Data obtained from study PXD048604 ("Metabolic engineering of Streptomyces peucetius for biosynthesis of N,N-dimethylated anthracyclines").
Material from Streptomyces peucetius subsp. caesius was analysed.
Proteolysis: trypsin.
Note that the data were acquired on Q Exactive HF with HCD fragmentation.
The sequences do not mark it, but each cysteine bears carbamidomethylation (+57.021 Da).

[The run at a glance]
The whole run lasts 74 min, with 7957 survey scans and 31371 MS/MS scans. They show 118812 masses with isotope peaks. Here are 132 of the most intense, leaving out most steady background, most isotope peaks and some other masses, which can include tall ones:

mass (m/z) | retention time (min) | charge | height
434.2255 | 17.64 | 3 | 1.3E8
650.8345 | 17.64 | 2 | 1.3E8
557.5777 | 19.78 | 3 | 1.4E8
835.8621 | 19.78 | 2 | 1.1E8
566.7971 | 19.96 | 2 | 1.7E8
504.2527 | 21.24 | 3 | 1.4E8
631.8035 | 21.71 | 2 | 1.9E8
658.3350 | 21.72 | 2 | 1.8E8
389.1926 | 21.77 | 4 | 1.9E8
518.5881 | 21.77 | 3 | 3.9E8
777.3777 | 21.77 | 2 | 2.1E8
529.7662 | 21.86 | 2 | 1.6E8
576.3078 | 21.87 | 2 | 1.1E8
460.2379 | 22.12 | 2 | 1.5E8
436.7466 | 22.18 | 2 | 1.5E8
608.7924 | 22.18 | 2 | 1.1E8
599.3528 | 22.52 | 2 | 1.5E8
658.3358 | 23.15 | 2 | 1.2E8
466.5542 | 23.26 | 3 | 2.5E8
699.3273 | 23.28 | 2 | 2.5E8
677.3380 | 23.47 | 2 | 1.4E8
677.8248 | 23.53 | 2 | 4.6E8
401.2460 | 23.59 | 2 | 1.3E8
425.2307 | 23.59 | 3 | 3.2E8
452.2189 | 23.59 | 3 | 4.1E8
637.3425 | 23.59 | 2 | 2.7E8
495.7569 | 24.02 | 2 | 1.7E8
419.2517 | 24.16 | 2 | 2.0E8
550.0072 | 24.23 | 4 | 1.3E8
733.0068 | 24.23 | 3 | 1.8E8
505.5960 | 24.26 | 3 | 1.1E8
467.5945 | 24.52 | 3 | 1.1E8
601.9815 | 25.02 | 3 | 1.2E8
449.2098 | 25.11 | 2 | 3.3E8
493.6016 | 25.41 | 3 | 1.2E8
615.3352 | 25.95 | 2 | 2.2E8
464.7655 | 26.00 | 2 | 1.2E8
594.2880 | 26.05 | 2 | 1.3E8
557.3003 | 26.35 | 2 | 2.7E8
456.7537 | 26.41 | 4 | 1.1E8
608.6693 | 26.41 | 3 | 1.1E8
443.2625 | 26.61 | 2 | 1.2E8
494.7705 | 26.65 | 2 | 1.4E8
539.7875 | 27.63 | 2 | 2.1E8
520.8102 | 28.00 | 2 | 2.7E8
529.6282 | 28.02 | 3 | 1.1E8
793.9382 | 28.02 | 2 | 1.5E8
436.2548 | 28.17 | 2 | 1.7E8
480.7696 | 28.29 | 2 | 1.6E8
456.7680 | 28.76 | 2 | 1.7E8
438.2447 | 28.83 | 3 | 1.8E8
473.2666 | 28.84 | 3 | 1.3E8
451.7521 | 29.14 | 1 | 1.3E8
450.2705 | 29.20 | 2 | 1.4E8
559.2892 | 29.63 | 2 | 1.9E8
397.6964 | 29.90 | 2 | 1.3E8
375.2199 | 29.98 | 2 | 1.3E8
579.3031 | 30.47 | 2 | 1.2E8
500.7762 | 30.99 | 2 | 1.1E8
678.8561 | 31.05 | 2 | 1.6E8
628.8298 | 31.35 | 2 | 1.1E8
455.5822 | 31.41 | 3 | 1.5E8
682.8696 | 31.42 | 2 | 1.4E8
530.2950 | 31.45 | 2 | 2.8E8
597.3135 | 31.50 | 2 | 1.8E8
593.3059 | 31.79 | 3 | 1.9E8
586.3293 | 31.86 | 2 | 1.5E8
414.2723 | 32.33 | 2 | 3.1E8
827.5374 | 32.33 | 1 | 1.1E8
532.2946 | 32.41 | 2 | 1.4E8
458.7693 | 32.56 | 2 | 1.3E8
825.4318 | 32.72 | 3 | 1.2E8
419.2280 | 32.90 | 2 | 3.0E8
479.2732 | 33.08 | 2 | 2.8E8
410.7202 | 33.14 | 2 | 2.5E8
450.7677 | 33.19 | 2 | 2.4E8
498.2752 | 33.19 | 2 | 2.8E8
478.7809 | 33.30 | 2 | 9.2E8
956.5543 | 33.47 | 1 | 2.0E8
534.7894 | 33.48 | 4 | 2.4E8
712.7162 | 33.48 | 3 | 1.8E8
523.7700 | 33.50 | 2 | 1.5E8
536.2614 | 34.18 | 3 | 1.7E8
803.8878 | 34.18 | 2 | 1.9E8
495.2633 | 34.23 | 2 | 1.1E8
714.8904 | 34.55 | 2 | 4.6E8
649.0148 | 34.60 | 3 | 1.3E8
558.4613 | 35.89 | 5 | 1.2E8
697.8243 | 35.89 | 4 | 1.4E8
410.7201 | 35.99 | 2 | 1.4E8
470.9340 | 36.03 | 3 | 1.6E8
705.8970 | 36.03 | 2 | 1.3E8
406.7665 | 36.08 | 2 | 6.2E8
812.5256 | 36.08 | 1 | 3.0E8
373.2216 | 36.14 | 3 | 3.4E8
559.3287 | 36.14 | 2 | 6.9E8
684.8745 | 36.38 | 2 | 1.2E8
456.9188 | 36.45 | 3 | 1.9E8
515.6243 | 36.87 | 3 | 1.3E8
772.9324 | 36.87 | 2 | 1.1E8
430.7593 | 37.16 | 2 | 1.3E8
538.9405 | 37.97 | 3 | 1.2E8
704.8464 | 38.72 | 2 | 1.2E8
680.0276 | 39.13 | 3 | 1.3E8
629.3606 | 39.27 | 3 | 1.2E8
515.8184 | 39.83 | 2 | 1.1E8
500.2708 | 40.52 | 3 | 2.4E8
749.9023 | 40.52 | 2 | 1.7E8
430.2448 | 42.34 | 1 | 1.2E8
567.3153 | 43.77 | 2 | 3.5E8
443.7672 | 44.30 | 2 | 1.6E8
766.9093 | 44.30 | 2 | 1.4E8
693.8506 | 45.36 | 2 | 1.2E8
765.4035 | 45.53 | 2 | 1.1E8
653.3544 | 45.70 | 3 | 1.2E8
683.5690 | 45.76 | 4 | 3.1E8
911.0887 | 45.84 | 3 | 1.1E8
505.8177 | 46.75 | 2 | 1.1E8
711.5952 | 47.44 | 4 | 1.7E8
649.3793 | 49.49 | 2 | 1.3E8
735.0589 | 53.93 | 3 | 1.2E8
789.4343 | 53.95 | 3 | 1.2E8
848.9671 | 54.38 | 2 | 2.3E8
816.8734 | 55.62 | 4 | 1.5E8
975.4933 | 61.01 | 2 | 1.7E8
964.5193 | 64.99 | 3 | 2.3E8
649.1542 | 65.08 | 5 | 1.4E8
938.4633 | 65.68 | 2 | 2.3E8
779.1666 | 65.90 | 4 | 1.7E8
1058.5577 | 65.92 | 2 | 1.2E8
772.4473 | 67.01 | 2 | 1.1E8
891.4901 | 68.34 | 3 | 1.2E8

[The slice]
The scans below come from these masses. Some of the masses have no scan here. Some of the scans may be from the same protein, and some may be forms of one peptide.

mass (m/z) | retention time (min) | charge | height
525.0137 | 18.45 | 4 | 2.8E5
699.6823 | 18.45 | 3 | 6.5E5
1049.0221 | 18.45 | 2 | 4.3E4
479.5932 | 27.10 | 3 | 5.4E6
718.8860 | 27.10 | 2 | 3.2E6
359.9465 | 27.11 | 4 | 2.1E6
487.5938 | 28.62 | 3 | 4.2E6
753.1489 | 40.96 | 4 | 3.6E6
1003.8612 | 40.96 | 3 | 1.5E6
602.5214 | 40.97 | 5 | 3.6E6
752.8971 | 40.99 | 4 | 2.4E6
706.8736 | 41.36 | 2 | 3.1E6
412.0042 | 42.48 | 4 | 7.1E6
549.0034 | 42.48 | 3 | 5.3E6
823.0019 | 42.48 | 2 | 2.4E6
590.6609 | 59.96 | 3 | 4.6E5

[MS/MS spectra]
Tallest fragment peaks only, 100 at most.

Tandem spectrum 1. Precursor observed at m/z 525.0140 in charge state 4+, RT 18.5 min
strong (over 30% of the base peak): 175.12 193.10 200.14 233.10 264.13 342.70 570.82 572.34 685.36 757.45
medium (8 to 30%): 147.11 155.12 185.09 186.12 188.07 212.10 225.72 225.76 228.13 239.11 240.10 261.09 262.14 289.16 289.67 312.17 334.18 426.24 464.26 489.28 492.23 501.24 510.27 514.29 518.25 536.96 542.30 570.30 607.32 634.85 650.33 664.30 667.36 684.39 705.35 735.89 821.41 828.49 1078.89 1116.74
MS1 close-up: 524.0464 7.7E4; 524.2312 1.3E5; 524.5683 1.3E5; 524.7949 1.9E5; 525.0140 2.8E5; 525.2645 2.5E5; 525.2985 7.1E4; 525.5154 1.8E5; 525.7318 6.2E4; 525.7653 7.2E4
Labelled peaks: 175.12: y1, 684.39: y6, 342.70: y6 2+, 464.26: y9 2+, 542.30: y11 2+, 570.82: y12 2+, 634.85: y13 2+, 685.36: y14 2+, 735.89: y15 2+, 570.30: y17 3+, 261.09: b2, 667.36: y6-NH3, 334.18: y6-NH3 2+, 233.10: a2, 228.13: internal GVA
Candidates, best first:
1) MEQTHTTQGGVAATPGAQRR 0.99
From: Response regulator transcription factor (OGH68_24690, A0ABY6ILT4)

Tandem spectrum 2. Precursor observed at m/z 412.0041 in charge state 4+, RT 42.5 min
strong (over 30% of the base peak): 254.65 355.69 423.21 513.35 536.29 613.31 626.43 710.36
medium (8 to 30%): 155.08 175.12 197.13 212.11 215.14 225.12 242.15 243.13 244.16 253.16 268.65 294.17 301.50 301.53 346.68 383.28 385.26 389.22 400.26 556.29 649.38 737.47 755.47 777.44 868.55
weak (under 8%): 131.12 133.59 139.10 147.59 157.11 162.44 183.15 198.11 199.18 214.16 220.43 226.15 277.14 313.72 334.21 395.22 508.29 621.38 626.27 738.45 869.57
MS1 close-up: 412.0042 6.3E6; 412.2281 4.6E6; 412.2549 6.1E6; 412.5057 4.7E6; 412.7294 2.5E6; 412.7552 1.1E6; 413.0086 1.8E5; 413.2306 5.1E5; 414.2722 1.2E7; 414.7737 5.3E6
Labelled peaks: 244.16: y2, 400.26: y3, 513.35: y4, 626.43: y5, 313.72: y5 2+, 755.47: y6, 868.55: y7, 294.17: b2, 147.59: b2 2+, 423.21: b3, 212.11: b3 2+, 536.29: b4, 268.65: b4 2+, 649.38: b5, 777.44: b6, 389.22: b6 2+, 226.15: y2-H2O, 737.47: y6-H2O, 738.45: y6-NH3, 277.14: b2-NH3, 395.22: a3, 508.29: a4, 621.38: a5, 214.16: internal LQ-CO, 215.14: internal EI-CO, 225.12: internal EI-H2O, 242.15: internal LQ, 243.13: internal EI, 383.28: internal LLR
Candidates, best first:
1) RHEILQLELLRPK 0.99

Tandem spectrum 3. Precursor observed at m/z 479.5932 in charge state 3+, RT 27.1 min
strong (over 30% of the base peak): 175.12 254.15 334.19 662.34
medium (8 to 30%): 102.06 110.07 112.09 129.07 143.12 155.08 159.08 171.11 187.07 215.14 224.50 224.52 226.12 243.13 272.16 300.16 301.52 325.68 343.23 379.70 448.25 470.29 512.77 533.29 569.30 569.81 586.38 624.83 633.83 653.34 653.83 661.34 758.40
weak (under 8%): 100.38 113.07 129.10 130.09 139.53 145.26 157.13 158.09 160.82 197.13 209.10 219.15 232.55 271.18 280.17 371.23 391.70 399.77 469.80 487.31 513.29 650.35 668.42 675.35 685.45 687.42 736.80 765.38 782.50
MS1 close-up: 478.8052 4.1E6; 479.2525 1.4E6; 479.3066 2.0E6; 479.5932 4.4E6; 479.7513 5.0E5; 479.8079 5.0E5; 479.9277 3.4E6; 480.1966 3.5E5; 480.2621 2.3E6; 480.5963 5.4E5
Labelled peaks: 175.12: y1, 334.19: y5 2+, 391.70: y6 2+, 448.25: y7 2+, 512.77: y8 2+, 633.83: y10 2+, 662.34: y11 2+, 171.11: b2, 300.16: b3, 158.09: y1-NH3, 513.29: y4-NH3, 650.35: y5-NH3, 325.68: y5-NH3 2+, 765.38: y6-NH3, 624.83: y10-H2O 2+, 653.34: y11-H2O 2+, 653.83: y11-NH3 2+, 143.12: a2, 272.16: a3, 159.08: internal GE-CO, 187.07: internal GE, 209.10: internal HA, 215.14: internal EL-CO, 243.13: internal EL, 102.06: imm(E), 110.07: imm(H), 112.09: imm(R-NH3)
Candidates, best first:
1) LGELEIDHAQRR 0.99
From: Response regulator transcription factor (OGH68_24690, A0ABY6ILT4)

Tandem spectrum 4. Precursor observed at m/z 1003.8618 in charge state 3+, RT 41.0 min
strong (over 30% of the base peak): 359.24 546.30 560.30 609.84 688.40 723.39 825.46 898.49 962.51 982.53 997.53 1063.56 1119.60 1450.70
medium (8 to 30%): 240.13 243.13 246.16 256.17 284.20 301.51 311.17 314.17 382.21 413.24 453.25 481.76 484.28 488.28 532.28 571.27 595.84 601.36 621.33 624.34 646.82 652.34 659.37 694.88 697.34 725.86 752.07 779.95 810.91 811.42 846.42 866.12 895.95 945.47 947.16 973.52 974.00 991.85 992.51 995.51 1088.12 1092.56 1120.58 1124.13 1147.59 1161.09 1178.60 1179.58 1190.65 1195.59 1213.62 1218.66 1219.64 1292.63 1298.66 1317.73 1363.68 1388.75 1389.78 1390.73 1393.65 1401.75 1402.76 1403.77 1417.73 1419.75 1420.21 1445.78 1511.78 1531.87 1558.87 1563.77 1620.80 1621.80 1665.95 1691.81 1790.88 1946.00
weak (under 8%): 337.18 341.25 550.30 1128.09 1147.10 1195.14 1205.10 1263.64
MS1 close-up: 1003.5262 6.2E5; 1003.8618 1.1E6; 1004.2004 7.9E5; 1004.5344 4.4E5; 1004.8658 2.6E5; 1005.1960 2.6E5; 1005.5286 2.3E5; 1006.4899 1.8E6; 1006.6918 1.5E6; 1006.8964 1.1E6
Labelled peaks: 246.16: y2, 359.24: y3, 488.28: y4, 601.36: y5, 688.40: y6, 825.46: y7, 962.51: y8, 481.76: y8 2+, 1063.56: y9, 532.28: y9 2+, 1178.60: y10, 1292.63: y11, 646.82: y11 2+, 697.34: y12 2+, 1450.70: y13, 725.86: y13 2+, 1563.77: y14, 1620.80: y15, 810.91: y15 2+, 1691.81: y16, 846.42: y16 2+, 1790.88: y17, 895.95: y17 2+, 1213.62: y23 2+, 1298.66: y25 2+, 1419.75: y27 2+, 284.20: b3, 413.24: b4, 484.28: b5, 982.53: b10, 1119.60: b11, 560.30: b11 2+, 1218.66: b12, 609.84: b12 2+, 1317.73: b13, 659.37: b13 2+, 1388.75: b14, 694.88: b14 2+, 1445.78: b15, 723.39: b15 2+, 1558.87: b16, 779.95: b16 2+, 1946.00: b20, 973.52: b20 2+, 1092.56: b22 2+, 1161.09: b23 2+, 1417.73: b28 2+, 945.47: y8-NH3, 1205.10: y23-NH3 2+, 1195.59: b24-H2O 2+, 997.53: p-H2O 3+, 243.13: internal LE, 314.17: internal LEA, 1621.80: y15 13C
Candidates, best first:
1) AVLEAVGDRAHVVAGIGTNDTHHSIELAR selected as M+1 0.99

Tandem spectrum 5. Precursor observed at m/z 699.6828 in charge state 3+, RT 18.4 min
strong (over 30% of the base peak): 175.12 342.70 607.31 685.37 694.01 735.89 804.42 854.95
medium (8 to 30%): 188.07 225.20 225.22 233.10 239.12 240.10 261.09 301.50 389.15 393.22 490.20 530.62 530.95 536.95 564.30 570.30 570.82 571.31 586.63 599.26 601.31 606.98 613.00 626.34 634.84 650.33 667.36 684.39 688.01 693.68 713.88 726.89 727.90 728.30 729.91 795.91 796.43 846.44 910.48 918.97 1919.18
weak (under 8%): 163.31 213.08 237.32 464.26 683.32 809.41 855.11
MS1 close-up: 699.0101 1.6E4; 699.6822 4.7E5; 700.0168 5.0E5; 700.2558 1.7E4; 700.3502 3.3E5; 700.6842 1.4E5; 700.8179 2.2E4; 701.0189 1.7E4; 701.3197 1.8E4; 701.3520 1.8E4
The same neutral mass as scan 1, in a different charge state and at about the same time. Recurring here: that scan's y6, y6 2+, y9 2+, y12 2+, y13 2+, y14 2+, y15 2+ and y17 3+.
Labelled peaks: 175.12: y1, 684.39: y6, 342.70: y6 2+, 393.22: y7 2+, 464.26: y9 2+, 570.82: y12 2+, 634.84: y13 2+, 685.37: y14 2+, 735.89: y15 2+, 804.42: y16 2+, 854.95: y17 2+, 570.30: y17 3+, 918.97: y18 2+, 261.09: b2, 389.15: b3, 490.20: b4, 667.36: y6-NH3, 910.48: y9-NH3, 626.34: y13-NH3 2+, 726.89: y15-H2O 2+, 795.91: y16-NH3 2+, 846.44: y17-NH3 2+, 233.10: a2, 693.68: p-H2O 3+, 694.01: p-NH3 3+, 239.12: internal TH
Candidates, best first:
1) MEQTHTTQGGVAATPGAQRR 0.99
From: Response regulator transcription factor (OGH68_24690, A0ABY6ILT4)

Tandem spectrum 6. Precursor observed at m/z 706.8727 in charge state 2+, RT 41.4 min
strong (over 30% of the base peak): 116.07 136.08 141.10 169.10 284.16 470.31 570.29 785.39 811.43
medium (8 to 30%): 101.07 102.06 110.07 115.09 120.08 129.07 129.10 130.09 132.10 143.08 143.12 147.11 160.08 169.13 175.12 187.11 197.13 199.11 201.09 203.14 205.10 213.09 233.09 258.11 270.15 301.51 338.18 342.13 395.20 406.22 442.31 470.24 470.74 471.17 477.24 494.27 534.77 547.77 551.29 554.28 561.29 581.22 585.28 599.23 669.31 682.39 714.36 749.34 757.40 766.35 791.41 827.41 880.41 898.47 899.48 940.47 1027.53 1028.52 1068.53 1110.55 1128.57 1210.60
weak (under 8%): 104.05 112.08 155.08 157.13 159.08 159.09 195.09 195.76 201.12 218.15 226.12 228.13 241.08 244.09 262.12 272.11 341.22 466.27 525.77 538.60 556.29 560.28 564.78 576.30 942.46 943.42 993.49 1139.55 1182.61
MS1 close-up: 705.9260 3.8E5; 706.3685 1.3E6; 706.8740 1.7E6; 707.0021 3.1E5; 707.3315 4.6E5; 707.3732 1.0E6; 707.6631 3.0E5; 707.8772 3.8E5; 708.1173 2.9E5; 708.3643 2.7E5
Labelled peaks: 116.07: y1, 187.11: y2, 284.16: y3, 201.12: b2, 338.18: b3, 395.20: b4, 494.27: b5, 551.29: b6, 714.36: b7, 785.39: b8, 898.47: b9, 1027.53: b10, 1128.57: b11, 564.78: b11 2+, 169.10: y2-H2O, 1110.55: b11-H2O, 466.27: a5, 757.40: a8, 270.15: internal TPA, 102.06: imm(E), 110.07: imm(H), 136.08: imm(Y)
Candidates, best first:
1) TVHGVGYALETPAP selected as M+1 0.90
From: Response regulator transcription factor (OGH68_24690, A0ABY6ILT4)

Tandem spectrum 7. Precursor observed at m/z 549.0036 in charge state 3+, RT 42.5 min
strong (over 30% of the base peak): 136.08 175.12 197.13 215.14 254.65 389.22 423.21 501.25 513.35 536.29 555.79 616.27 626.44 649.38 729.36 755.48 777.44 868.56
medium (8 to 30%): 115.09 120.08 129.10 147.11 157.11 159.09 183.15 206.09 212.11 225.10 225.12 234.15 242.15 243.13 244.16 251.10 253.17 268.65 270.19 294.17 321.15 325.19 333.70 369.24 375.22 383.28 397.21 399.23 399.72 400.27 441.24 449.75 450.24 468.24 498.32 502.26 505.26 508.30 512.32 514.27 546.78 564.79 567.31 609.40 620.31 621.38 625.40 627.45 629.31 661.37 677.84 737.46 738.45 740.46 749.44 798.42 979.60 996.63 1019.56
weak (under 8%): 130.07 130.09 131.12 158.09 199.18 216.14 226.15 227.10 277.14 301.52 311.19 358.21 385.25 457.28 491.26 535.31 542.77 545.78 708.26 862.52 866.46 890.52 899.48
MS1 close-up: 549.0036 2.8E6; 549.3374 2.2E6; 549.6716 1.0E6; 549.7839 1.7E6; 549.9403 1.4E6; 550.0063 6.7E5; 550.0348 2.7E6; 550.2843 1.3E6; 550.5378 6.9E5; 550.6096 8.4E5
Same neutral mass as scan 2, in a different charge state and at about the same time. Recurring here: that scan's b6, b6 2+, y2, y3, y4, y5, y6 and y7.
Labelled peaks: 147.11: y1, 244.16: y2, 400.27: y3, 513.35: y4, 626.44: y5, 755.48: y6, 868.56: y7, 996.63: y8, 294.17: b2, 423.21: b3, 212.11: b3 2+, 536.29: b4, 268.65: b4 2+, 649.38: b5, 325.19: b5 2+, 777.44: b6, 389.22: b6 2+, 890.52: b7, 1019.56: b8, 129.10: y1-H2O, 130.09: y1-NH3, 226.15: y2-H2O, 609.40: y5-NH3, 737.46: y6-H2O, 738.45: y6-NH3, 369.24: y6-H2O 2+, 979.60: y8-NH3, 277.14: b2-NH3, 508.30: a4, 621.38: a5, 749.44: a6, 862.52: a7, 215.14: internal EI-CO, 225.12: internal EI-H2O, 242.15: internal LQ, 243.13: internal EI, 270.19: internal LR, 383.28: internal LLR, 512.32: internal ELLR
Candidates, best first:
1) RHEILQLELLRPK 0.99

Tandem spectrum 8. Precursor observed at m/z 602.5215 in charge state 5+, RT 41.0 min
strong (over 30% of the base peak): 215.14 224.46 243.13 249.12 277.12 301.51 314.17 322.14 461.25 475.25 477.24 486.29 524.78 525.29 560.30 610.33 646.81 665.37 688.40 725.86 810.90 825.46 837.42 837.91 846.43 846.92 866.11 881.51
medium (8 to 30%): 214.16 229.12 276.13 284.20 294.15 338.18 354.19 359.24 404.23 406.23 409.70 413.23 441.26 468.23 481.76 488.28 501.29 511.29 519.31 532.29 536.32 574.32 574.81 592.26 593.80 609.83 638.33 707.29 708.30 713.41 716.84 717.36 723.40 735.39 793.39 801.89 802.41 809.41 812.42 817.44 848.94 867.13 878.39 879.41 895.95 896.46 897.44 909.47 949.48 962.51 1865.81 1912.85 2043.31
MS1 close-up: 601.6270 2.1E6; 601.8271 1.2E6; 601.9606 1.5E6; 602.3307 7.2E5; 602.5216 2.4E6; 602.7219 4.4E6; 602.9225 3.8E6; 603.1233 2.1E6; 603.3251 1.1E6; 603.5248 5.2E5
Labelled peaks: 359.24: y3, 488.28: y4, 688.40: y6, 825.46: y7, 962.51: y8, 481.76: y8 2+, 532.29: y9 2+, 646.81: y11 2+, 725.86: y13 2+, 810.90: y15 2+, 846.43: y16 2+, 895.95: y17 2+, 809.41: y23 3+, 866.11: y25 3+, 284.20: b3, 413.23: b4, 560.30: b11 2+, 609.83: b12 2+, 723.40: b15 2+, 404.23: y7-H2O 2+, 716.84: y13-H2O 2+, 801.89: y15-H2O 2+, 802.41: y15-NH3 2+, 837.42: y16-H2O 2+, 837.91: y16-NH3 2+, 314.17: internal LEA, 338.18: internal HSI, 610.33: b12 2+ 13C, 896.46: y17 2+ 13C
Candidates, best first:
1) AVLEAVGDRAHVVAGIGTNDTHHSIELAR 0.99

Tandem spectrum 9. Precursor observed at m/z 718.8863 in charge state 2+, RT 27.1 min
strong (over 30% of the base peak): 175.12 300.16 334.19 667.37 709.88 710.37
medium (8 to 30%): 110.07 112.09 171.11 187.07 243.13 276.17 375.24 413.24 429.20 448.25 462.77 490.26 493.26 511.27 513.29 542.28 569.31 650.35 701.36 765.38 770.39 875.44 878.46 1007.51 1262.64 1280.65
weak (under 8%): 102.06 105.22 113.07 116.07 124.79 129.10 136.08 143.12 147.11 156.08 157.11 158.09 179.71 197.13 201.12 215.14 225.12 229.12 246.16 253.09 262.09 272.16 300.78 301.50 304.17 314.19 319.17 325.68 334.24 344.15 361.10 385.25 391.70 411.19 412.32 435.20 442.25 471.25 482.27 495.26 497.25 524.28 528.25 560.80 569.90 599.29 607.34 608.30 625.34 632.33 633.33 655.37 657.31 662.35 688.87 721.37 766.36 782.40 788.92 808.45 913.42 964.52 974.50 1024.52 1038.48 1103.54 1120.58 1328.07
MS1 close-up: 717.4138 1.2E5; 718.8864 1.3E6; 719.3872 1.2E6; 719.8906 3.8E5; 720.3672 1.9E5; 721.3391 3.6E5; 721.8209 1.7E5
The same neutral mass as scan 3, at another charge and at about the same time. Shared peaks include scan 3's b2, b3, y1, y6 2+, y7 2+ and y11 2+.
Labelled peaks: 175.12: y1, 667.37: y5, 782.40: y6, 391.70: y6 2+, 448.25: y7 2+, 1024.52: y8, 569.31: y9 2+, 662.35: y11 2+, 171.11: b2, 300.16: b3, 413.24: b4, 542.28: b5, 655.37: b6, 770.39: b7, 1262.64: b11, 157.11: y1-H2O, 158.09: y1-NH3, 314.19: y2-NH3, 442.25: y3-NH3, 513.29: y4-NH3, 650.35: y5-NH3, 765.38: y6-NH3, 878.46: y7-NH3, 1007.51: y8-NH3, 1120.58: y9-NH3, 560.80: y9-NH3 2+, 524.28: b5-H2O, 143.12: a2, 272.16: a3, 385.25: a4, 709.88: p-H2O 2+, 710.37: p-NH3 2+, 187.07: internal GE, 201.12: internal ID-CO, 215.14: internal EL-CO, 225.12: internal EL-H2O, 229.12: internal ID, 243.13: internal EL, 253.09: internal DH, 429.20: internal GELE, 471.25: internal LEID, 493.26: internal HAQR, 102.06: imm(E), 110.07: imm(H), 112.09: imm(R-NH3)
Candidates, best first:
1) LGELEIDHAQRR 0.99
From: Response regulator transcription factor (OGH68_24690, A0ABY6ILT4)

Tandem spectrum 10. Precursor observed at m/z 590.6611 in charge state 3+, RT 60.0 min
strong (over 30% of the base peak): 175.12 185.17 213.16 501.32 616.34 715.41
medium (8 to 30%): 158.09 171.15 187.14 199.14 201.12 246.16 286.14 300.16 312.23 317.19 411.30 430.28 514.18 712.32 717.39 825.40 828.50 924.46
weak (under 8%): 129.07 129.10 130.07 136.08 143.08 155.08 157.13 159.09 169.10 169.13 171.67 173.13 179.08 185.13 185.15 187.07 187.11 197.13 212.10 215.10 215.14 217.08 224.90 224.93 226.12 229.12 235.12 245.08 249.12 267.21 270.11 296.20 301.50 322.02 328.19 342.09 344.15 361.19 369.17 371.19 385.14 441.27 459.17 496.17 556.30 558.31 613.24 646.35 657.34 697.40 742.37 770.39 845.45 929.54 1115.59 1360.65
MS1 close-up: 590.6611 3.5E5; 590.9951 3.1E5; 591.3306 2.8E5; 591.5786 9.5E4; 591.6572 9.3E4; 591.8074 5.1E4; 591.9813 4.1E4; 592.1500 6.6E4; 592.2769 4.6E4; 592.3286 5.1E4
Labelled peaks: 175.12: y1, 246.16: y2, 317.19: y3, 430.28: y4, 501.32: y5, 616.34: y6, 715.41: y7, 828.50: y8, 929.54: y9, 558.31: y11 2+, 213.16: b2, 312.23: b3, 411.30: b4, 770.39: b7, 158.09: y1-NH3, 697.40: y7-H2O, 924.46: b9-H2O, 185.17: a2, 143.08: internal AA, 157.13: internal AI-CO, 171.15: internal VV-CO, 185.13: internal AI, 187.07: internal DA, 187.11: internal VD-CO, 187.14: internal TI-CO, 197.13: internal TI-H2O, 199.14: internal VV, 215.10: internal VD, 215.14: internal TI, 217.08: internal ED-CO, 245.08: internal ED, 286.14: internal VDA, 328.19: internal VVE, 344.15: internal VED, 441.27: internal LVVE
Candidates, best first:
1) VLVVEDDATIVDAIAAR 0.99
From: Response regulator transcription factor (OGH68_24690, A0ABY6ILT4)

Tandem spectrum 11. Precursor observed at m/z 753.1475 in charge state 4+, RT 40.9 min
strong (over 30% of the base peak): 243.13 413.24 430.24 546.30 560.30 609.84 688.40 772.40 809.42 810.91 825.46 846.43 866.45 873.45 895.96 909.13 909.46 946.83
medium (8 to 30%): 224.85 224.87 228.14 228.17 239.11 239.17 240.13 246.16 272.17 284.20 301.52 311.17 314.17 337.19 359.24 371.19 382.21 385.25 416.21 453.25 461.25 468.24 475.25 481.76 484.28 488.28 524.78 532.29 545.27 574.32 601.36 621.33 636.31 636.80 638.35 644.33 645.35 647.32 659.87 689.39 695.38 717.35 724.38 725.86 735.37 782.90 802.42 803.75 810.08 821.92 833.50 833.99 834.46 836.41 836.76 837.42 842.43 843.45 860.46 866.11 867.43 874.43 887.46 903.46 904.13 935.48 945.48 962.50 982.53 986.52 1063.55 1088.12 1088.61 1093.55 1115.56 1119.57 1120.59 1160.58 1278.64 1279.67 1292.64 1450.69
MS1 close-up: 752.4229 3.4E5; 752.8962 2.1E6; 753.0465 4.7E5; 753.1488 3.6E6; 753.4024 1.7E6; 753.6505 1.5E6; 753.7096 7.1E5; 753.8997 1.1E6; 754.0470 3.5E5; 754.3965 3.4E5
Labelled peaks: 246.16: y2, 359.24: y3, 488.28: y4, 601.36: y5, 688.40: y6, 825.46: y7, 962.50: y8, 481.76: y8 2+, 1063.55: y9, 532.29: y9 2+, 1292.64: y11, 1450.69: y13, 725.86: y13 2+, 810.91: y15 2+, 846.43: y16 2+, 895.96: y17 2+, 945.48: y18 2+, 809.42: y23 3+, 842.43: y24 3+, 866.11: y25 3+, 909.13: y26 3+, 946.83: y27 3+, 284.20: b3, 413.24: b4, 484.28: b5, 982.53: b10, 560.30: b11 2+, 609.84: b12 2+, 1160.58: y10-H2O, 717.35: y13-NH3 2+, 837.42: y16-H2O 2+, 887.46: y17-NH3 2+, 385.25: a4, 228.14: internal AVG, 239.11: internal TH, 243.13: internal LE, 314.17: internal LEA, 866.45: y25 3+ 13C, 909.46: y26 3+ 13C
Candidates, best first:
1) AVLEAVGDRAHVVAGIGTNDTHHSIELAR selected as M+1 0.99

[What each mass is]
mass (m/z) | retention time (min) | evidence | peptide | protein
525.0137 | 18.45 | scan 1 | MEQTHTTQGGVAATPGAQRR | Response regulator transcription factor (A0ABY6ILT4)
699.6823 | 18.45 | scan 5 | MEQTHTTQGGVAATPGAQRR | Response regulator transcription factor (A0ABY6ILT4)
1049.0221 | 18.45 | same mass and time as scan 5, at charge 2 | MEQTHTTQGGVAATPGAQRR | Response regulator transcription factor (A0ABY6ILT4)
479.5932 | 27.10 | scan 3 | LGELEIDHAQRR | Response regulator transcription factor (A0ABY6ILT4)
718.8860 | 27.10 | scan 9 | LGELEIDHAQRR | Response regulator transcription factor (A0ABY6ILT4)
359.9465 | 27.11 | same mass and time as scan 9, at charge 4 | LGELEIDHAQRR | Response regulator transcription factor (A0ABY6ILT4)
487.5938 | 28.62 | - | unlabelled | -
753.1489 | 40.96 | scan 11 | AVLEAVGDRAHVVAGIGTNDTHHSIELAR selected as M+1 | -
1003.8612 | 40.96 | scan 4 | AVLEAVGDRAHVVAGIGTNDTHHSIELAR selected as M+1 | -
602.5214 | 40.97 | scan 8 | AVLEAVGDRAHVVAGIGTNDTHHSIELAR | -
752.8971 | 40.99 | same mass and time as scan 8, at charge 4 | AVLEAVGDRAHVVAGIGTNDTHHSIELAR | -
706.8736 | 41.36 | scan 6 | TVHGVGYALETPAP selected as M+1 | Response regulator transcription factor (A0ABY6ILT4)
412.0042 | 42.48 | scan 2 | RHEILQLELLRPK | -
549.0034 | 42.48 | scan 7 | RHEILQLELLRPK | -
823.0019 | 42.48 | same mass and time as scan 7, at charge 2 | RHEILQLELLRPK | -
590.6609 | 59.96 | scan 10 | VLVVEDDATIVDAIAAR | Response regulator transcription factor (A0ABY6ILT4)

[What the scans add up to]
- Scans 1, 3, 5, 6, 9 and 10: 4 peptides of Response regulator transcription factor (OGH68_24690, A0ABY6ILT4). These scans cover residues 1-37, 153-164 and 232-245 of its 245 residues.